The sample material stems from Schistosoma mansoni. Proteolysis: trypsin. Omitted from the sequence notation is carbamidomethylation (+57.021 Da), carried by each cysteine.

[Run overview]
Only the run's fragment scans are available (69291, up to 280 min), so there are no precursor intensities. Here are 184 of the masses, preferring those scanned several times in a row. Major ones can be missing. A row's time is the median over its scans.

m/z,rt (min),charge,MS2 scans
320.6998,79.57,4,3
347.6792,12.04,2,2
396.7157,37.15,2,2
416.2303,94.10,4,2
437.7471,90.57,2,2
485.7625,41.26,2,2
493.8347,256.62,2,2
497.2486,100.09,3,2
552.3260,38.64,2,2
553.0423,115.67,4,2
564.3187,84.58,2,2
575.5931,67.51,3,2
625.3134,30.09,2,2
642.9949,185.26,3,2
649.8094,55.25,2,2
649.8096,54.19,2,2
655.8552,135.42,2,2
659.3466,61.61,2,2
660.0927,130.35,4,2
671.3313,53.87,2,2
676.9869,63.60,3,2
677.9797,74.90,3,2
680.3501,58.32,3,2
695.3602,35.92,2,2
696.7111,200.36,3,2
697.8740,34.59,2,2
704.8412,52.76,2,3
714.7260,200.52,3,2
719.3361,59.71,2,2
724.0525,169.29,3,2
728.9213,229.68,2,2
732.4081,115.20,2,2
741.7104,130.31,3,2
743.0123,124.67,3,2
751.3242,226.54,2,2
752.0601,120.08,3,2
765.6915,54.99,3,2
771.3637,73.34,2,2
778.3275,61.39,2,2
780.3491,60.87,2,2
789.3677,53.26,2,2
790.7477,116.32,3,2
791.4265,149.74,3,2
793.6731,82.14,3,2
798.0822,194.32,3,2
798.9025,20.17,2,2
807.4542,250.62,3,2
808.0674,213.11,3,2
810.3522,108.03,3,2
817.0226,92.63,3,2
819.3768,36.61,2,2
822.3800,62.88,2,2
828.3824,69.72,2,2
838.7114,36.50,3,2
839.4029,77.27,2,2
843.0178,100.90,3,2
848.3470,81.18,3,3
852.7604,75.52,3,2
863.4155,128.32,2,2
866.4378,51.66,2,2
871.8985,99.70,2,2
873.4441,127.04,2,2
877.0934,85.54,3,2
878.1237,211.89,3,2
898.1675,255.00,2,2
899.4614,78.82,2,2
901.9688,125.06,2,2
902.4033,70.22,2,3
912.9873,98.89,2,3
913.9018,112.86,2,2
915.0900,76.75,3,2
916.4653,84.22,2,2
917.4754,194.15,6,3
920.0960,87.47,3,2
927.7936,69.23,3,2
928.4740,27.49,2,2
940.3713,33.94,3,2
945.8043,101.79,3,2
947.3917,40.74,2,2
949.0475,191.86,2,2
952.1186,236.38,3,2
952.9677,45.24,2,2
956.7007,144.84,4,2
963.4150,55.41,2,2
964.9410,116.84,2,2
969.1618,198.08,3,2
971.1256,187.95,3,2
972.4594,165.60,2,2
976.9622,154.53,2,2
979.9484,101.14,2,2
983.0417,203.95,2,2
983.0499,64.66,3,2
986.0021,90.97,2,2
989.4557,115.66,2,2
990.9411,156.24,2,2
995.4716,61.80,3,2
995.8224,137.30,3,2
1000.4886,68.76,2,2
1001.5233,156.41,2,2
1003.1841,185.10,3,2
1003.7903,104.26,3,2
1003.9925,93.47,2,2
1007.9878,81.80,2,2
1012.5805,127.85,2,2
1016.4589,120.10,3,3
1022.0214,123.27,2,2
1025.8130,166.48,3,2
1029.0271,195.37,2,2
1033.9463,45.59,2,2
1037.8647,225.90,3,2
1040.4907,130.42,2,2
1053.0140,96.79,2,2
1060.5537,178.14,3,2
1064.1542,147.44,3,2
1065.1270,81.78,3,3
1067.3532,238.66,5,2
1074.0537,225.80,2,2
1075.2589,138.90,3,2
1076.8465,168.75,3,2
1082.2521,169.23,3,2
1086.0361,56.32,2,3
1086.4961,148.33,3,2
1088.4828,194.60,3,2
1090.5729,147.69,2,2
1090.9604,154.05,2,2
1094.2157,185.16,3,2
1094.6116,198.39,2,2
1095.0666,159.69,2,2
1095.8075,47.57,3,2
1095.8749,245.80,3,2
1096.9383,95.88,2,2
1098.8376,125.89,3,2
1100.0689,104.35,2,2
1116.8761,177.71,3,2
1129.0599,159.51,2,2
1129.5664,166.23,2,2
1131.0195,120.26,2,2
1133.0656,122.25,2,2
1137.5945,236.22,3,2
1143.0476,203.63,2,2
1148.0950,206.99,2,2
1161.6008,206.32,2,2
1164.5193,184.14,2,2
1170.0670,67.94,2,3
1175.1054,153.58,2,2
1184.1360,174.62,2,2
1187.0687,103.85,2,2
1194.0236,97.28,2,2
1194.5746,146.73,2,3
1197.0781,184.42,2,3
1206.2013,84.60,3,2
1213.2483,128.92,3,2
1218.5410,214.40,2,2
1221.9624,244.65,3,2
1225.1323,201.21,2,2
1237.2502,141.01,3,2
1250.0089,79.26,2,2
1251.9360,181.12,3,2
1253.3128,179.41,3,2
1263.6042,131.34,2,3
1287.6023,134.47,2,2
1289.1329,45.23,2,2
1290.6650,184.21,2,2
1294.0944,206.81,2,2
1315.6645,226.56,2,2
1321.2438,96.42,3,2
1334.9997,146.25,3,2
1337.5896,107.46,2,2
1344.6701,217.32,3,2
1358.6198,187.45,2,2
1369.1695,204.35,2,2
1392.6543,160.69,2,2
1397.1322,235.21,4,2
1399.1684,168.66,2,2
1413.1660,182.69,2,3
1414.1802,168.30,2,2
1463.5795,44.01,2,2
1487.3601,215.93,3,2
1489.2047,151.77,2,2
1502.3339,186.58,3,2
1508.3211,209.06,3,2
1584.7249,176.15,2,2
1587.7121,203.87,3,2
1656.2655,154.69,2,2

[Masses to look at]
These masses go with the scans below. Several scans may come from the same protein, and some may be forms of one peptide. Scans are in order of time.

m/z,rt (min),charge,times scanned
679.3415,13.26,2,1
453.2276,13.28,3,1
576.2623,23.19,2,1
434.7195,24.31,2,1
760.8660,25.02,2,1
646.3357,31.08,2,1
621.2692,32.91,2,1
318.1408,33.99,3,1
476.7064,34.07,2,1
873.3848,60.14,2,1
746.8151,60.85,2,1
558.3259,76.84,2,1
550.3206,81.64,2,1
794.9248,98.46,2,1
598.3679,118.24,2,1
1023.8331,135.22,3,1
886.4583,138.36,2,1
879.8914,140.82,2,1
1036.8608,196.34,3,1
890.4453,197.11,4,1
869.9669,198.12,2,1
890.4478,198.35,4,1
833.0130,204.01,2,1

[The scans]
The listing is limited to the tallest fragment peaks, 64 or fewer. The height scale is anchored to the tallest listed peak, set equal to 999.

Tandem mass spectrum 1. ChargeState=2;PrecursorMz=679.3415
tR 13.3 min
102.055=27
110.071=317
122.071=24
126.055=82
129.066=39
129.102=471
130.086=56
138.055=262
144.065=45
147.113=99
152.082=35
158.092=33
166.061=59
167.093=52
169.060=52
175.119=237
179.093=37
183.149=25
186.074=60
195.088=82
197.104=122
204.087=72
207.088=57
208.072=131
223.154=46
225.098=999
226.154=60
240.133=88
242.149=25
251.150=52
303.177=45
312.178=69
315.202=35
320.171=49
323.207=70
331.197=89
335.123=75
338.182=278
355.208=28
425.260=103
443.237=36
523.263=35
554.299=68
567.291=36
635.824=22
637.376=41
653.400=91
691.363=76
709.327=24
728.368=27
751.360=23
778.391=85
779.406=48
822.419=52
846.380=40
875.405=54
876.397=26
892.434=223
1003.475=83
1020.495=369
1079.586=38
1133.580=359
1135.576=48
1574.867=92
Ions assigned: 175.119 y1; 312.178 y2; 425.260 y3; 554.299 y4; 691.363 y5; 778.391 y6; 892.434 y7; 1020.495 y8; 1133.580 y9; 567.291 y9^2; 635.824 y10^2; 225.098 b2; 338.182 b3; 158.092 y1-NH3; 875.405 y7-NH3; 1003.475 y8-NH3; 207.088 b2-H2O; 320.171 b3-H2O; 197.104 a2; 223.154 int HL-CO; 242.149 int LQ; 251.150 int HL; 102.055 Imm-E; 110.071 Imm-H
Candidates, best first:
1. SHLQNSHELHR (0.99)
Source protein: DUF4773 domain-containing protein (G4V6V0)

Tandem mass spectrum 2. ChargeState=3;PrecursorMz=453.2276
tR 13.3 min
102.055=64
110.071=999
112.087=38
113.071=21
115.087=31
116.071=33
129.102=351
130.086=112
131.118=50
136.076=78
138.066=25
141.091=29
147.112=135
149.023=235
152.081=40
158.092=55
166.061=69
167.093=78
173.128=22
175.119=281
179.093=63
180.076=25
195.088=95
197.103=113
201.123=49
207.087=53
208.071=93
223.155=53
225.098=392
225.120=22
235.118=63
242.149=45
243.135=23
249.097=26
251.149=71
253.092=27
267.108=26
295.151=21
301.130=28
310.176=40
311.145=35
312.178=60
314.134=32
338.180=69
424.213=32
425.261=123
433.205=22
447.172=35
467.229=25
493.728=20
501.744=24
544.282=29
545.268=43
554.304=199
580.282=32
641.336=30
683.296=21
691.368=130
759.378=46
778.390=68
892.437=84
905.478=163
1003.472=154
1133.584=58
The same neutral mass as scan 1, in a different charge state and at about the same time. The peaks in common include scan 1's y1, y2, y3, y4, y5, y6, y7 and y9.
Ions assigned: 175.119 y1; 312.178 y2; 425.261 y3; 554.304 y4; 691.368 y5; 778.390 y6; 892.437 y7; 1133.584 y9; 225.098 b2; 338.180 b3; 580.282 b5; 158.092 y1-NH3; 295.151 y2-NH3; 1003.472 y8-NH3; 501.744 y8-H2O^2; 207.087 b2-H2O; 197.103 a2; 223.155 int HL-CO; 242.149 int LQ; 243.135 int EL; 249.097 int HE-H2O; 251.149 int HL; 267.108 int HE; 102.055 Imm-E; 110.071 Imm-H; 112.087 Imm-R-NH3
Candidates, best first:
1. SHLQNSHELHR (0.99)
Source protein: DUF4773 domain-containing protein (G4V6V0)

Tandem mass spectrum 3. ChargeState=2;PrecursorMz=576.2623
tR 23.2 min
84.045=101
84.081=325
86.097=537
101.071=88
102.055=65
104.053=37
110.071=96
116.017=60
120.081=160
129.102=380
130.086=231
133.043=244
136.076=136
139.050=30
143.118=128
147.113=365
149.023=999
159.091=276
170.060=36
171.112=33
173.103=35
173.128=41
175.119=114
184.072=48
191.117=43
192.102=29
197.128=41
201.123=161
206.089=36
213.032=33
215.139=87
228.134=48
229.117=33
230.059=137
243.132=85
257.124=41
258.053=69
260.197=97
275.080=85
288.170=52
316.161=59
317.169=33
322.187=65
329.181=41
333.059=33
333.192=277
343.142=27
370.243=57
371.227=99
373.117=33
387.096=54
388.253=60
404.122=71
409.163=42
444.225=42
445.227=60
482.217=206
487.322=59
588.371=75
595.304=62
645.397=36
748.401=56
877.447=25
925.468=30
Ions assigned: 147.113 y1; 260.197 y2; 388.253 y3; 487.322 y4; 588.371 y5; 748.401 y6; 877.447 y7; 275.080 b2; 404.122 b3; 129.102 y1-H2O; 130.086 y1-NH3; 370.243 y3-H2O; 371.227 y3-NH3; 258.053 b2-NH3; 387.096 b3-NH3; 133.043 a1; 329.181 int TVQ; 84.045 Imm-E-H2O; 84.081 Imm-K-NH3; 86.097 Imm-L/I; 101.071 Imm-Q; 102.055 Imm-E
Candidates, best first:
1. CNECTVQIK (0.99)
Source protein: Adenylyl cyclase-associated protein (G4LVI8)

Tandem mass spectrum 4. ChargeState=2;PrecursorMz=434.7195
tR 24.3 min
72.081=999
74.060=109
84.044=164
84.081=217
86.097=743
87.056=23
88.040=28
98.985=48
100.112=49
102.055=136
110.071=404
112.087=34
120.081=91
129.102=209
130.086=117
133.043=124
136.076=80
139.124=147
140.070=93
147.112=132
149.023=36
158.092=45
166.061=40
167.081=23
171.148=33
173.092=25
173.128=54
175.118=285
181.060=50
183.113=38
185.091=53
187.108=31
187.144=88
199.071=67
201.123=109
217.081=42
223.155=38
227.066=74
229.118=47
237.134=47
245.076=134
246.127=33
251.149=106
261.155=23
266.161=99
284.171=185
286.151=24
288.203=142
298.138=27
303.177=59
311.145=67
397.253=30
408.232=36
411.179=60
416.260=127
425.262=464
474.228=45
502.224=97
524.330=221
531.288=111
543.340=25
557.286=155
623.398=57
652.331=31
Ions assigned: 147.112 y1; 284.171 y2; 397.253 y3; 557.286 y4; 129.102 y1-H2O; 130.086 y1-NH3; 266.161 y2-H2O; 84.044 a1; 185.091 a2; 411.179 int CIH; 72.081 Imm-V; 74.060 Imm-T; 84.081 Imm-K-NH3; 86.097 Imm-L/I; 110.071 Imm-H; 133.043 Imm-C(cam)
Candidates, best first:
1. (-17.03)-QTVCIHK (0.98)
Source protein: Adenylyl cyclase-associated protein (G4LVI8)

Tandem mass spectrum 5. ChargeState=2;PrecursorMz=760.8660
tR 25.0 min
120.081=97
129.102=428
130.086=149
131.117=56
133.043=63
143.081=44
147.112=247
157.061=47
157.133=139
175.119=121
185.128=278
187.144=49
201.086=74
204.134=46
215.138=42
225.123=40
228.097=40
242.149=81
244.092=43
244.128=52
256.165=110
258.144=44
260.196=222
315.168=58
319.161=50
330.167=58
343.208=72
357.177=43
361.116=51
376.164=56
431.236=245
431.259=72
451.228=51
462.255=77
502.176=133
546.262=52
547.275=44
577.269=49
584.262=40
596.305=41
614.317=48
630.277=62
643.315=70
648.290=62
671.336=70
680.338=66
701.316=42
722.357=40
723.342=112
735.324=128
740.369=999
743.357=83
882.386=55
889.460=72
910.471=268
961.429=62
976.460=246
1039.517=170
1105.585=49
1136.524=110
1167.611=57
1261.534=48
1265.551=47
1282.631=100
Ions assigned: 147.112 y1; 260.196 y2; 462.255 y4; 889.460 y8; 1136.524 y10; 185.128 b2; 256.165 b3; 1261.534 b12; 129.102 y1-H2O; 130.086 y1-NH3; 743.357 y7-H2O; 157.133 a2; 361.116 int AEC; 376.164 int CSK; 502.176 int PSDSD; 133.043 Imm-C(cam)
Candidates, best first:
1. LAAECSKPSDSDLK (0.99)
Source protein: Adenylyl cyclase-associated protein (G4LVI8)

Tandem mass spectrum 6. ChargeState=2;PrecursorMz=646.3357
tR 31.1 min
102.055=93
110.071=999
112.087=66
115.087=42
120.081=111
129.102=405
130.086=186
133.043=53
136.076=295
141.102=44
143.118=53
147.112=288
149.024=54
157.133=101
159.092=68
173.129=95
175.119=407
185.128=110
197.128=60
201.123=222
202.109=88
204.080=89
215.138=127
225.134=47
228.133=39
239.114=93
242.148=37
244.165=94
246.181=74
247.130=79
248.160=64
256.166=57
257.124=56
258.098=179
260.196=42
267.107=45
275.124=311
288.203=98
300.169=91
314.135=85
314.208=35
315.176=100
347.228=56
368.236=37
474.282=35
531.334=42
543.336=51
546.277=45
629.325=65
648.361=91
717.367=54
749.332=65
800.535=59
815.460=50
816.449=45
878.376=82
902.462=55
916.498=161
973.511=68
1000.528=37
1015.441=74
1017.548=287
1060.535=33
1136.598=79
Ions assigned: 175.119 y1; 546.277 y4; 916.498 y8; 1017.548 y9; 275.124 b2; 1000.528 y9-NH3; 1136.598 y10-H2O; 247.130 a2; 110.071 Imm-H; 112.087 Imm-R-NH3; 159.092 Imm-W
Candidates, best first:
1. HHTTGLVWNAR (0.99)
Source protein: Adenylyl cyclase-associated protein (G4LVI8)

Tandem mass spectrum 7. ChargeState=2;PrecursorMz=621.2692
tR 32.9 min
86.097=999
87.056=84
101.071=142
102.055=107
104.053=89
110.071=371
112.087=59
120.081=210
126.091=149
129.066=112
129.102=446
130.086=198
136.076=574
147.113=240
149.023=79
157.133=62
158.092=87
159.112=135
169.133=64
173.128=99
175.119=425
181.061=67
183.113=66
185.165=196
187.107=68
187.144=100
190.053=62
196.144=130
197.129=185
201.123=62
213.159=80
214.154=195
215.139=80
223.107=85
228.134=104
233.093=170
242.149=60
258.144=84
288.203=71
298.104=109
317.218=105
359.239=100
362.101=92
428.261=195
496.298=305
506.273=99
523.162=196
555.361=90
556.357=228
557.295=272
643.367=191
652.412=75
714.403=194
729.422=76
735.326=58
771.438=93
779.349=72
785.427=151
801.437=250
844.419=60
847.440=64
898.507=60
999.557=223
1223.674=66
Ions assigned: 147.113 y1; 228.134 b2; 129.102 y1-H2O; 130.086 y1-NH3; 86.097 Imm-L/I; 87.056 Imm-N; 104.053 Imm-M
Candidates, best first:
1. INSIM(+15.99)MDNCK (0.40)
2. INSIMM(+15.99)DNCK (0.20)
Source protein: Adenylyl cyclase-associated protein (G4LVI8), if the peptide is right
Likely co-fragmented peptide: QITINDKPVGR, 2+, precursor 620.85. Ions: 175.119 y1; 242.149 b2; 428.261 y4; 556.357 y5; 785.427 y7; 898.507 y8; 999.557 y9

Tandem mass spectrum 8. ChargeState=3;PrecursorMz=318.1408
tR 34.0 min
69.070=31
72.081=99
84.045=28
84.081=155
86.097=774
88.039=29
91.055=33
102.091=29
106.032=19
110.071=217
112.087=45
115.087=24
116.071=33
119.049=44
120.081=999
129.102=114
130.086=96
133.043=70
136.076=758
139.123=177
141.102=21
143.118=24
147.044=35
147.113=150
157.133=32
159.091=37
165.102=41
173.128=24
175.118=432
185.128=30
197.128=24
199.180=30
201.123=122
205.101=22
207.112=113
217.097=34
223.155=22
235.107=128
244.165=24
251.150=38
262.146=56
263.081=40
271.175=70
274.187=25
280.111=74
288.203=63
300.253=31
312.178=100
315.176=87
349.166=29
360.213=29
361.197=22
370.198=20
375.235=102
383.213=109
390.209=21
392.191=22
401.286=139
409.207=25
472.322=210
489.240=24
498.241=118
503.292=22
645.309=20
Ions assigned: 175.118 y1; 312.178 y2; 383.213 y3; 498.241 y4; 645.309 y5; 280.111 a2; 88.039 Imm-D; 110.071 Imm-H; 112.087 Imm-R-NH3; 120.081 Imm-F; 133.043 Imm-C(cam)
Candidates, best first:
1. FCFDAHR (0.98)
Source protein: DUF4773 domain-containing protein (G4V6V0)

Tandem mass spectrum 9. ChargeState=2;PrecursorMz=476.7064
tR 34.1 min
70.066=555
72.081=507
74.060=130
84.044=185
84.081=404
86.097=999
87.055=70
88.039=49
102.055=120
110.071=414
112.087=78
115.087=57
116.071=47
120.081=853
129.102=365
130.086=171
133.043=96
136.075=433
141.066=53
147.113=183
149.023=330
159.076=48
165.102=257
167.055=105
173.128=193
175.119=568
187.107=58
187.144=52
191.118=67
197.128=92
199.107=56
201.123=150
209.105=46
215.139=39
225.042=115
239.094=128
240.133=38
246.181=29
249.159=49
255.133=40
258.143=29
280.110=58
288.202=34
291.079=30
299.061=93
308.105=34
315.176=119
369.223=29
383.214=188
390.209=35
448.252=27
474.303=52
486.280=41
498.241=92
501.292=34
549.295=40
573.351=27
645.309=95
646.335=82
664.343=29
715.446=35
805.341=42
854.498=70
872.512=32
The same neutral mass as scan 8, in a different charge state and at about the same time. The peaks in common include that scan's y1, y3, y4 and y5.
Ions assigned: 175.119 y1; 383.214 y3; 498.241 y4; 645.309 y5; 805.341 y6; 308.105 b2; 280.110 a2; 88.039 Imm-D; 110.071 Imm-H; 112.087 Imm-R-NH3; 120.081 Imm-F; 133.043 Imm-C(cam)
Candidates, best first:
1. FCFDAHR (0.99)
Source protein: DUF4773 domain-containing protein (G4V6V0)

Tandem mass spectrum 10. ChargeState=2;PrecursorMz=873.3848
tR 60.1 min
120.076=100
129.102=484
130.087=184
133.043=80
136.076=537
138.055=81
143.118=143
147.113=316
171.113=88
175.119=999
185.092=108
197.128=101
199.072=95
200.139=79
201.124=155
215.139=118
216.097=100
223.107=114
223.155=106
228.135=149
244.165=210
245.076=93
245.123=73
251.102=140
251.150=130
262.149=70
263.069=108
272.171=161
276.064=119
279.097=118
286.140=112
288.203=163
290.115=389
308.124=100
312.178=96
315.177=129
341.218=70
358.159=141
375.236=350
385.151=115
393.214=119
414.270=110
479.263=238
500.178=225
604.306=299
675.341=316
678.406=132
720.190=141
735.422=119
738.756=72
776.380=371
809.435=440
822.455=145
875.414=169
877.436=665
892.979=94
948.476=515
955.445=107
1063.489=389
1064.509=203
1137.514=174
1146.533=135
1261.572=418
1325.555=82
Ions assigned: none
Candidates, best first: no peptide assigned

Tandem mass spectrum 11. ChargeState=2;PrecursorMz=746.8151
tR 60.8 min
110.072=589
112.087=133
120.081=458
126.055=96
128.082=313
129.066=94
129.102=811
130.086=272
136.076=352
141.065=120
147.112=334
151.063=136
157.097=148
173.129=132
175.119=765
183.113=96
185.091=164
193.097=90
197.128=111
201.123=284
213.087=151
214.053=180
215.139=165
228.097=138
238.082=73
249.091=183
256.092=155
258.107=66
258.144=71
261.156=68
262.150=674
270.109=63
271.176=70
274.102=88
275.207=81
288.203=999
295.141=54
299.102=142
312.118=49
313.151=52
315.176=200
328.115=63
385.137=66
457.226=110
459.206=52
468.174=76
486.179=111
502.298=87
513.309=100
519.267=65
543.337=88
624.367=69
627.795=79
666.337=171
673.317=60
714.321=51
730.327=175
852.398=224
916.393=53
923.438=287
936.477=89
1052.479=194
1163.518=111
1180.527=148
Ions assigned: 175.119 y1; 730.327 y5; 916.393 y7; 249.091 b2; 519.267 y4-CH4SO; 666.337 y5-CH4SO; 852.398 y7-CH4SO; 923.438 y8-CH4SO; 1052.479 y9-CH4SO; 185.091 b2-CH4SO; 313.151 b3-CH4SO; 112.087 Imm-R-NH3; 120.081 Imm-F
Candidates, best first:
1. TM(+15.99)QEAGEFFM(+15.99)NR (0.90)
Source protein: Adenylyl cyclase-associated protein (G4LVI8)

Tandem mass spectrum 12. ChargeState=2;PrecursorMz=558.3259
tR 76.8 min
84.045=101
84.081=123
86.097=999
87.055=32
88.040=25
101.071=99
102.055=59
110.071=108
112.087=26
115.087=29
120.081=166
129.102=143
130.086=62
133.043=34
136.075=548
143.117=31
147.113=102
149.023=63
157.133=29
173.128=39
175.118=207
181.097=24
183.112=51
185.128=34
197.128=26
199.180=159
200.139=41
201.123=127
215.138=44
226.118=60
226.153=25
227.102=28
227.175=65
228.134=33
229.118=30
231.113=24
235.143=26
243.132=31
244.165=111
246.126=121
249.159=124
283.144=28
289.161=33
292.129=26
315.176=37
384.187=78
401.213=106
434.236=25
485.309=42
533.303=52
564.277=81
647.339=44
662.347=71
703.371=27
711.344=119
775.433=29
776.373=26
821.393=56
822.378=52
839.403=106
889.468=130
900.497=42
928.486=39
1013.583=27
Ions assigned: 175.118 y1; 434.236 y4; 533.303 y5; 662.347 y6; 775.433 y7; 889.468 y8; 227.175 b2; 315.176 y3-H2O; 199.180 a2; 84.045 Imm-E-H2O; 86.097 Imm-L/I; 87.055 Imm-N; 102.055 Imm-E; 112.087 Imm-R-NH3
Candidates, best first:
1. ILNLEVTGTR (0.99)
Source protein: SAP domain-containing protein (G4VME0)

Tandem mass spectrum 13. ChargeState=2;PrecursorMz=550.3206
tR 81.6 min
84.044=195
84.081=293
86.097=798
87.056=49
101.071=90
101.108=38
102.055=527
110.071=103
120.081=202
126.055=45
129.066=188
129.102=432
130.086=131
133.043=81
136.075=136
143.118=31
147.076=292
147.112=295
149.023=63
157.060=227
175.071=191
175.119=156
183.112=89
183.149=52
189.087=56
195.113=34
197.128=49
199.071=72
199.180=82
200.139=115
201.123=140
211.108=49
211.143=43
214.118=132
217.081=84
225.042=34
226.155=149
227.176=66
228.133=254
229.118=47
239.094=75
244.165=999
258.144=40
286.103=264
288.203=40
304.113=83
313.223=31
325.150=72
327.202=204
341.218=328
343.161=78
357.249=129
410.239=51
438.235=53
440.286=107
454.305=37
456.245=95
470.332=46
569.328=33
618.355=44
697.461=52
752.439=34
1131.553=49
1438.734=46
Ions assigned: 147.112 y1; 244.165 y2; 357.249 y3; 470.332 y4; 697.461 y6; 175.071 b2; 304.113 b3; 129.102 y1-H2O; 130.086 y1-NH3; 226.155 y2-H2O; 157.060 b2-H2O; 286.103 b3-H2O; 147.076 a2; 325.150 int EVN-H2O; 327.202 int VNI; 341.218 int NIL; 343.161 int EVN; 440.286 int VNIL; 456.245 int EVNI; 84.044 Imm-E-H2O; 84.081 Imm-K-NH3; 86.097 Imm-L/I; 87.056 Imm-N; 101.108 Imm-K; 102.055 Imm-E
Candidates, best first:
1. SSEVNILIPK (0.99)
Source protein: Adenylyl cyclase-associated protein (G4LVI8)

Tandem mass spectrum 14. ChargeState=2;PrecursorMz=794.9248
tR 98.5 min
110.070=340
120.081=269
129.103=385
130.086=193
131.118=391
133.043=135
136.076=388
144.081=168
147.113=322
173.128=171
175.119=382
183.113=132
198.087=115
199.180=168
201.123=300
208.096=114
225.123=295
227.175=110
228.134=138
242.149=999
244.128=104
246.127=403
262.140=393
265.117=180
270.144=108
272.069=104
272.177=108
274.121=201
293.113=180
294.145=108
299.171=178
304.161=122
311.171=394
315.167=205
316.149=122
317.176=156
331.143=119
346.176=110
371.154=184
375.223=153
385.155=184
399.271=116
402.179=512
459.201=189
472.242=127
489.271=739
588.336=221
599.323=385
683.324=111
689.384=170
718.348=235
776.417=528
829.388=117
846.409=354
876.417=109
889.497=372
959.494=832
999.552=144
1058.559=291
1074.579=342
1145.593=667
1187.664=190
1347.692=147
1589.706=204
Ions assigned: 147.113 y1; 262.140 y2; 375.223 y3; 489.271 y4; 588.336 y5; 689.384 y6; 776.417 y7; 889.497 y8; 1074.579 y10; 1187.664 y11; 1347.692 y12; 242.149 b2; 402.179 b3; 129.103 y1-H2O; 130.086 y1-NH3; 244.128 y2-H2O; 472.242 y4-NH3; 999.552 y9-H2O; 225.123 b2-NH3; 385.155 b3-NH3; 683.324 b6-NH3; 299.171 int LGQ; 315.167 int TVN; 331.143 int CLG; 459.201 int QCLG; 133.043 Imm-C(cam)
Candidates, best first:
1. IQCLGQLSTVNIDK (0.99)
Source protein: Adenylyl cyclase-associated protein (G4LVI8)

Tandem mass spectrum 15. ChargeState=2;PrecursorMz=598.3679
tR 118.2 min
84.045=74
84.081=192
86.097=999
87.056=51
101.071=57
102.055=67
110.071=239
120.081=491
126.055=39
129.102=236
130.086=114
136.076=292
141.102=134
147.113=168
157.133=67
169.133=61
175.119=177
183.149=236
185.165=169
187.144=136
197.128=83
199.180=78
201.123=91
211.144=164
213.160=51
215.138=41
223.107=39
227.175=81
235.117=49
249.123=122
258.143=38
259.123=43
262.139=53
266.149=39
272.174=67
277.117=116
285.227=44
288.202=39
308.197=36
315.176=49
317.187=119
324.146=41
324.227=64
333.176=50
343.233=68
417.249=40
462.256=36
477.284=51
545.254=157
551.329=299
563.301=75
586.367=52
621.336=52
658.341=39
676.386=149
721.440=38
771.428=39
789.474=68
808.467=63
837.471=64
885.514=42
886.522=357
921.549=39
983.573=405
Ions assigned: 175.119 y1; 288.202 y2; 789.474 y7; 886.522 y8; 983.573 y9; 213.160 b2; 185.165 a2; 258.143 int GLS; 308.197 int LPP; 86.097 Imm-L/I
Candidates, best first:
1. VLPPGLSMILR (0.95)
Source protein: Anaphase-promoting complex subunit 1 (A0A5K4ESG5)

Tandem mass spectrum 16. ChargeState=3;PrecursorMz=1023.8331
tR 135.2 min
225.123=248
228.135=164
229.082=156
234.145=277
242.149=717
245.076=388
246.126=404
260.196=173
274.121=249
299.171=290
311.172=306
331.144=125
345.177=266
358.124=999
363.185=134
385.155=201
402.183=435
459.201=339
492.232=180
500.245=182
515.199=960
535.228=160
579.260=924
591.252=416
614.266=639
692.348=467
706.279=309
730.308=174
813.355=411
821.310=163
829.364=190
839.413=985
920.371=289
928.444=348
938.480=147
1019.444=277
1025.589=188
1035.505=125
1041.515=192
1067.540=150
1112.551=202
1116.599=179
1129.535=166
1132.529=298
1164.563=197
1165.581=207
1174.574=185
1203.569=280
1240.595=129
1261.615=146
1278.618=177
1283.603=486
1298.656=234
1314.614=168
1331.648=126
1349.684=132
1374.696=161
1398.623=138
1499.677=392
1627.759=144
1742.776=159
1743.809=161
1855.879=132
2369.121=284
Compared with scan 14, this peptide measures about 1480.64 Da heavier. Recurring here: scan 14's b2 and b3. Shifted by that mass: scan 14's y1 to 1627.759 (y14 here), y2 to 1742.776 (y15 here), y3 to 1855.879 (y16 here).
Ions assigned: 234.145 y2; 363.185 y3; 492.232 y4; 579.260 y5; 692.348 y6; 839.413 y7; 938.480 y8; 1283.603 y11; 1398.623 y12; 1499.677 y13; 1627.759 y14; 1742.776 y15; 1855.879 y16; 928.444 y16^2; 242.149 b2; 402.183 b3; 345.177 y3-H2O; 1240.595 y22-H2O^2; 225.123 b2-NH3; 385.155 b3-NH3; 299.171 int LGQ; 331.144 int CLG; 459.201 int QCLG
Candidates, best first:
1. IQCLGQLSTVNIDKTDGCQVFLSEESK (0.99)
Source protein: Adenylyl cyclase-associated protein (G4LVI8)

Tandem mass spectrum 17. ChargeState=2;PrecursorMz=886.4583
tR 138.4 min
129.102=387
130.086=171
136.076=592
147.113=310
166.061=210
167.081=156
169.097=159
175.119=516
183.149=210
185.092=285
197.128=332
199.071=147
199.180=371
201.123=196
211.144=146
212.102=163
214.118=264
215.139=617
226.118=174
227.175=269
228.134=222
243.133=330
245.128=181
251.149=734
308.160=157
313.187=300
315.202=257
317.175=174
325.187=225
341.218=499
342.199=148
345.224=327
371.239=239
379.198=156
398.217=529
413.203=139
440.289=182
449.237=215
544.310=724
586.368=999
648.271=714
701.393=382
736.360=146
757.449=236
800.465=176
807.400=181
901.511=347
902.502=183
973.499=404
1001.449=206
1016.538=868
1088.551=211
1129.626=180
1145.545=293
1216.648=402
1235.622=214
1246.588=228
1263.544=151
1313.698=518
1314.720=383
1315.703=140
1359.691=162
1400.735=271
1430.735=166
Ions assigned: 175.119 y1; 586.368 y5; 701.393 y6; 800.465 y7; 901.511 y8; 1016.538 y9; 1129.626 y10; 1216.648 y11; 1313.698 y12; 1400.735 y13; 243.133 b2; 215.139 a2; 413.203 int PSID
Candidates, best first:
1. ELESPSIDTVDGILQR (0.99)
Source protein: Cytoplasmic dynein intermediate chain 2, (Dhic-2), putative (A0A3Q0KTS9)

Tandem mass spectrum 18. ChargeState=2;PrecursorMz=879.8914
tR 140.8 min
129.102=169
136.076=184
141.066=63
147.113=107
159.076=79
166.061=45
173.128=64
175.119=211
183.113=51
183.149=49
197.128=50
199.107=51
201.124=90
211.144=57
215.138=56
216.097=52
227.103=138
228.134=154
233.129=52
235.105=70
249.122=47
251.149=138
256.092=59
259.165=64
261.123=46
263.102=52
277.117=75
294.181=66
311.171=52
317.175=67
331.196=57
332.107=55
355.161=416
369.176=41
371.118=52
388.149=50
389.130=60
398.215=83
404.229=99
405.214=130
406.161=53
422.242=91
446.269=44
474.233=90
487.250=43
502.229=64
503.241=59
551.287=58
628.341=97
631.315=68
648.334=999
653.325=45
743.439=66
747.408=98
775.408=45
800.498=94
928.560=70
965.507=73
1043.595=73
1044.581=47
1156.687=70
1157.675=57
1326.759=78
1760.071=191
Ions assigned: 147.113 y1; 294.181 y2; 422.242 y3; 551.287 y4; 648.334 y5; 747.408 y6; 965.507 y8; 159.076 b2; 389.130 b4; 129.102 y1-H2O; 404.229 y3-H2O; 405.214 y3-NH3; 631.315 y5-NH3; 141.066 b2-H2O; 256.092 b3-H2O; 371.118 b4-H2O; 332.107 int TDD; 355.161 int PEQ; 388.149 int FEE-H2O; 406.161 int FEE; 502.229 int PEQF
Candidates, best first:
1. GTDDFEEFAVPEQFK (0.90)
Source protein: Adenylyl cyclase-associated protein (G4LVI8)

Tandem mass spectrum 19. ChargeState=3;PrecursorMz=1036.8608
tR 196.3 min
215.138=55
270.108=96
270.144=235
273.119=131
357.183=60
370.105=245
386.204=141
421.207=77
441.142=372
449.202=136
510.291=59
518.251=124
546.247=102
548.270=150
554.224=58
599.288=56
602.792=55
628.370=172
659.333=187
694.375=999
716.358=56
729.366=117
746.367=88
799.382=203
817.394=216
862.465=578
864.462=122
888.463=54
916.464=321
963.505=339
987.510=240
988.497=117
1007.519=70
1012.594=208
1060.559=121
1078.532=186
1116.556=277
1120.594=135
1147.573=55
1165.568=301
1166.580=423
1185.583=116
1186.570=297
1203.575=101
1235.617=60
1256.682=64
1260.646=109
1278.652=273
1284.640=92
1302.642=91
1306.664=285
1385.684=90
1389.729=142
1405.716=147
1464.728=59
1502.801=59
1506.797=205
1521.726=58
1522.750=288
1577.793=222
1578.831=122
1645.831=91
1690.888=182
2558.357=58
Ions assigned: 510.291 y4; 694.375 y6; 862.465 y8; 963.505 y9; 1078.532 y10; 1165.568 y11; 1278.652 y12; 1464.728 y13; 546.247 b4; 659.333 b5; 746.367 b6; 817.394 b7; 916.464 b8; 987.510 b9; 1116.556 b10; 1203.575 b11; 1302.642 b12; 1147.573 y11-H2O; 1260.646 y12-H2O; 988.497 y19-NH3^2; 799.382 b7-H2O; 1185.583 b11-H2O; 1284.640 b12-H2O; 1385.684 b13-H2O; 729.366 b14-NH3^2; 1007.519 b19-NH3^2; 518.251 a4; 270.144 int TPA; 449.202 int PSTY; 548.270 int PSTYV; 1166.580 y11+i
Candidates, best first:
1. FFNHLSAVAESVTALGWLSDTPAPSTYVK (0.99)
Source protein: Adenylyl cyclase-associated protein (G4LVI8)

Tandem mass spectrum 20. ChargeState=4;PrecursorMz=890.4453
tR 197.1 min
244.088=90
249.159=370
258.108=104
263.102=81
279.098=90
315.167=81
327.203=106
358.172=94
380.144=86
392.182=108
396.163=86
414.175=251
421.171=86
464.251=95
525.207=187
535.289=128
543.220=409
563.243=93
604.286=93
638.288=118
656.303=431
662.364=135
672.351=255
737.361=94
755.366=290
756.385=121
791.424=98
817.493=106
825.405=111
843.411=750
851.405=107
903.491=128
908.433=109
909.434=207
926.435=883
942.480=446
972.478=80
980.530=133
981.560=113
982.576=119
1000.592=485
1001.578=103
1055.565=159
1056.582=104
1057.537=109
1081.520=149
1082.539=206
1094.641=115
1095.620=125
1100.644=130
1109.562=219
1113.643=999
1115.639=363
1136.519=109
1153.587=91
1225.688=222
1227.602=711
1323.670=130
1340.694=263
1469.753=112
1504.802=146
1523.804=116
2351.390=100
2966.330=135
Ions assigned: 464.251 y4; 535.289 y5; 672.351 y6; 843.411 y8; 942.480 y9; 1055.565 y10; 1227.602 y12; 1340.694 y13; 1469.753 y14; 909.434 y17^2; 414.175 b3; 543.220 b4; 656.303 b5; 755.366 b6; 926.435 b8; 825.405 y8-H2O; 1323.670 y13-NH3; 396.163 b3-H2O; 525.207 b4-H2O; 638.288 b5-H2O; 737.361 b6-H2O; 851.405 b7-H2O; 908.433 b8-H2O; 315.167 int LNS; 327.203 int IVN; 380.144 int SEY
Candidates, best first:
1. EFHEIVNGPLSEYLLNSFEIGDIVGNHASMVK (0.90)
Source protein: Adenylyl cyclase-associated protein (G4LVI8)

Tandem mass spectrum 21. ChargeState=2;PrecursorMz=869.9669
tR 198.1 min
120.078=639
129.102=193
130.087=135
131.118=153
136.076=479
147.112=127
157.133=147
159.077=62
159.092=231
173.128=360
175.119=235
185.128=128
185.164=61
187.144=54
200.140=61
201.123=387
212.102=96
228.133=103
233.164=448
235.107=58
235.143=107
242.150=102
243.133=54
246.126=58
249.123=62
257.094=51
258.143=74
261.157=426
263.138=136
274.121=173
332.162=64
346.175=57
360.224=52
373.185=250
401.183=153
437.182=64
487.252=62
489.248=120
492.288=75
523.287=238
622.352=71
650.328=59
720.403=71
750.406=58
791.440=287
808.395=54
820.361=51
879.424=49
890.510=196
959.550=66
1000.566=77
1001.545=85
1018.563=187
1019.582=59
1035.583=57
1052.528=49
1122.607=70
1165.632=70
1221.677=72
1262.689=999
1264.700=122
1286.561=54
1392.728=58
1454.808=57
Ions assigned: 147.112 y1; 261.157 y2; 360.224 y3; 523.287 y4; 622.352 y5; 750.406 y6; 1035.583 y9; 1221.677 y10; 201.123 b2; 332.162 b3; 129.102 y1-H2O; 130.087 y1-NH3; 1018.563 y9-NH3; 401.183 b4-H2O; 173.128 a2; 373.185 int SVW; 136.076 Imm-Y; 159.092 Imm-W
Candidates, best first:
1. SLMSVWTALQVYVNK (0.99)
Source protein: Adenylyl cyclase-associated protein (G4LVI8)

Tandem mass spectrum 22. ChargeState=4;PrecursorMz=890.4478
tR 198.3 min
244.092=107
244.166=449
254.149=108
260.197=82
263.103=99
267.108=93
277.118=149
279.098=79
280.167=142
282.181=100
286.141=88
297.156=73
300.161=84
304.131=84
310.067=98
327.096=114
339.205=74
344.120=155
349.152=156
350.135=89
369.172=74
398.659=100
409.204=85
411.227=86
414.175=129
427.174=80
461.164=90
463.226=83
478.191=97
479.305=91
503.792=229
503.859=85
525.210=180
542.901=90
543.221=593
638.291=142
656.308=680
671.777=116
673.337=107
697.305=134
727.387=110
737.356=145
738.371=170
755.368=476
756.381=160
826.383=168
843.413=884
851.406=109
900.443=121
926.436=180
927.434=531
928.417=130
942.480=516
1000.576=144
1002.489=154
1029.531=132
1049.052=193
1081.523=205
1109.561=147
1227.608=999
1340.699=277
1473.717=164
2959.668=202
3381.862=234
The same precursor as scan 20. The peaks in common include scan 20's b4, b5, b6, b8, y8, y9, y12 and y13.
Ions assigned: 843.413 y8; 942.480 y9; 1227.608 y12; 1340.699 y13; 277.118 b2; 414.175 b3; 543.221 b4; 656.308 b5; 755.368 b6; 926.436 b8; 826.383 y8-NH3; 463.226 y9-NH3^2; 900.443 y17-H2O^2; 525.210 b4-H2O; 638.291 b5-H2O; 737.356 b6-H2O; 851.406 b7-H2O; 267.108 int HE; 286.141 int IGD; 349.152 int NSF; 427.174 int HASM; 478.191 int NSFE
Candidates, best first:
1. EFHEIVNGPLSEYLLNSFEIGDIVGNHASMVK (0.90)
Source protein: Adenylyl cyclase-associated protein (G4LVI8)

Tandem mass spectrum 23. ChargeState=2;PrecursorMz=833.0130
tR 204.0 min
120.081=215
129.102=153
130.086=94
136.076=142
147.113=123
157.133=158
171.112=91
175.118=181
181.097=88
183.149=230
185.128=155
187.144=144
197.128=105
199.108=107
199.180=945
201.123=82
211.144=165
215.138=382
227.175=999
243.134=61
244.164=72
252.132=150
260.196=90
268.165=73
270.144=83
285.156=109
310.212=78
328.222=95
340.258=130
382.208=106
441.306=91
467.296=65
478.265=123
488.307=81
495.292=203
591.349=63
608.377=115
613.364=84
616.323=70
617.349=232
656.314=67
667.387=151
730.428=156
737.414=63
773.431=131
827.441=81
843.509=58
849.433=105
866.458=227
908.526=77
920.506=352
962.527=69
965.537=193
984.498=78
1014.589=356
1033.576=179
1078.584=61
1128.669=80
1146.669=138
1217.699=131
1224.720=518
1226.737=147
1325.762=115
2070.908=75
Ions assigned: 147.113 y1; 260.196 y2; 488.307 y4; 617.349 y5; 730.428 y6; 843.509 y7; 1014.589 y9; 1224.720 y11; 1325.762 y12; 227.175 b2; 340.258 b3; 441.306 b4; 129.102 y1-H2O; 130.086 y1-NH3; 199.180 a2; 268.165 int PLG; 285.156 int LGN; 310.212 int IIT-H2O; 328.222 int IIT; 382.208 int PLGN; 495.292 int PLGNL; 608.377 int PLGNLI
Candidates, best first:
1. LIITPLGNLIEEVIK (0.99)
Source protein: Adenylyl cyclase-associated protein (G4LVI8)

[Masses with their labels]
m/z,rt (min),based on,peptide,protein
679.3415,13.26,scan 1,SHLQNSHELHR,DUF4773 domain-containing protein (G4V6V0)
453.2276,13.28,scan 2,SHLQNSHELHR,DUF4773 domain-containing protein (G4V6V0)
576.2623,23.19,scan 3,CNECTVQIK,Adenylyl cyclase-associated protein (G4LVI8)
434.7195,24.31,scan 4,(-17.03)-QTVCIHK,Adenylyl cyclase-associated protein (G4LVI8)
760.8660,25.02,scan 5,LAAECSKPSDSDLK,Adenylyl cyclase-associated protein (G4LVI8)
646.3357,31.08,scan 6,HHTTGLVWNAR,Adenylyl cyclase-associated protein (G4LVI8)
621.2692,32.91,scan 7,INSIM(+15.99)MDNCK (only a guess),"Adenylyl cyclase-associated protein (G4LVI8), if the peptide is right"
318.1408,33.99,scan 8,FCFDAHR,DUF4773 domain-containing protein (G4V6V0)
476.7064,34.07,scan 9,FCFDAHR,DUF4773 domain-containing protein (G4V6V0)
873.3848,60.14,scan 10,unknown,-
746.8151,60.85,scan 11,TM(+15.99)QEAGEFFM(+15.99)NR,Adenylyl cyclase-associated protein (G4LVI8)
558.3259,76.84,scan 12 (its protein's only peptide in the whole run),ILNLEVTGTR,SAP domain-containing protein (G4VME0) (rests on one peptide)
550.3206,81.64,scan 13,SSEVNILIPK,Adenylyl cyclase-associated protein (G4LVI8)
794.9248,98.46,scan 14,IQCLGQLSTVNIDK,Adenylyl cyclase-associated protein (G4LVI8)
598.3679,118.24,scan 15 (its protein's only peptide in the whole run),VLPPGLSMILR,Anaphase-promoting complex subunit 1 (A0A5K4ESG5) (rests on one peptide)
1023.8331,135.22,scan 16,IQCLGQLSTVNIDKTDGCQVFLSEESK,Adenylyl cyclase-associated protein (G4LVI8)
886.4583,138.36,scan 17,ELESPSIDTVDGILQR,"Cytoplasmic dynein intermediate chain 2, (Dhic-2), putative (A0A3Q0KTS9)"
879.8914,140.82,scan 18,GTDDFEEFAVPEQFK,Adenylyl cyclase-associated protein (G4LVI8)
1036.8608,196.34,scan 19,FFNHLSAVAESVTALGWLSDTPAPSTYVK,Adenylyl cyclase-associated protein (G4LVI8)
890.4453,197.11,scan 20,EFHEIVNGPLSEYLLNSFEIGDIVGNHASMVK,Adenylyl cyclase-associated protein (G4LVI8)
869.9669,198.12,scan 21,SLMSVWTALQVYVNK,Adenylyl cyclase-associated protein (G4LVI8)
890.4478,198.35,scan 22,EFHEIVNGPLSEYLLNSFEIGDIVGNHASMVK,Adenylyl cyclase-associated protein (G4LVI8)
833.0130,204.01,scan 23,LIITPLGNLIEEVIK,Adenylyl cyclase-associated protein (G4LVI8)

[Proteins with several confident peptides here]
- Scans 1, 2, 8 and 9: 2 peptides of DUF4773 domain-containing protein (G4V6V0). These scans cover residues 288-294 and 367-377 of its 380 residues.
- Scans 3, 4, 5, 6, 11, 13, 14, 16, 18, 19, 20, 21, 22 and 23: 13 peptides of Adenylyl cyclase-associated protein (G4LVI8). These scans cover residues 46-77, 89-117, 127-167, 185-210, 353-368, 403-429 and 438-462 of its 478 residues. Scan 7 may belong here too.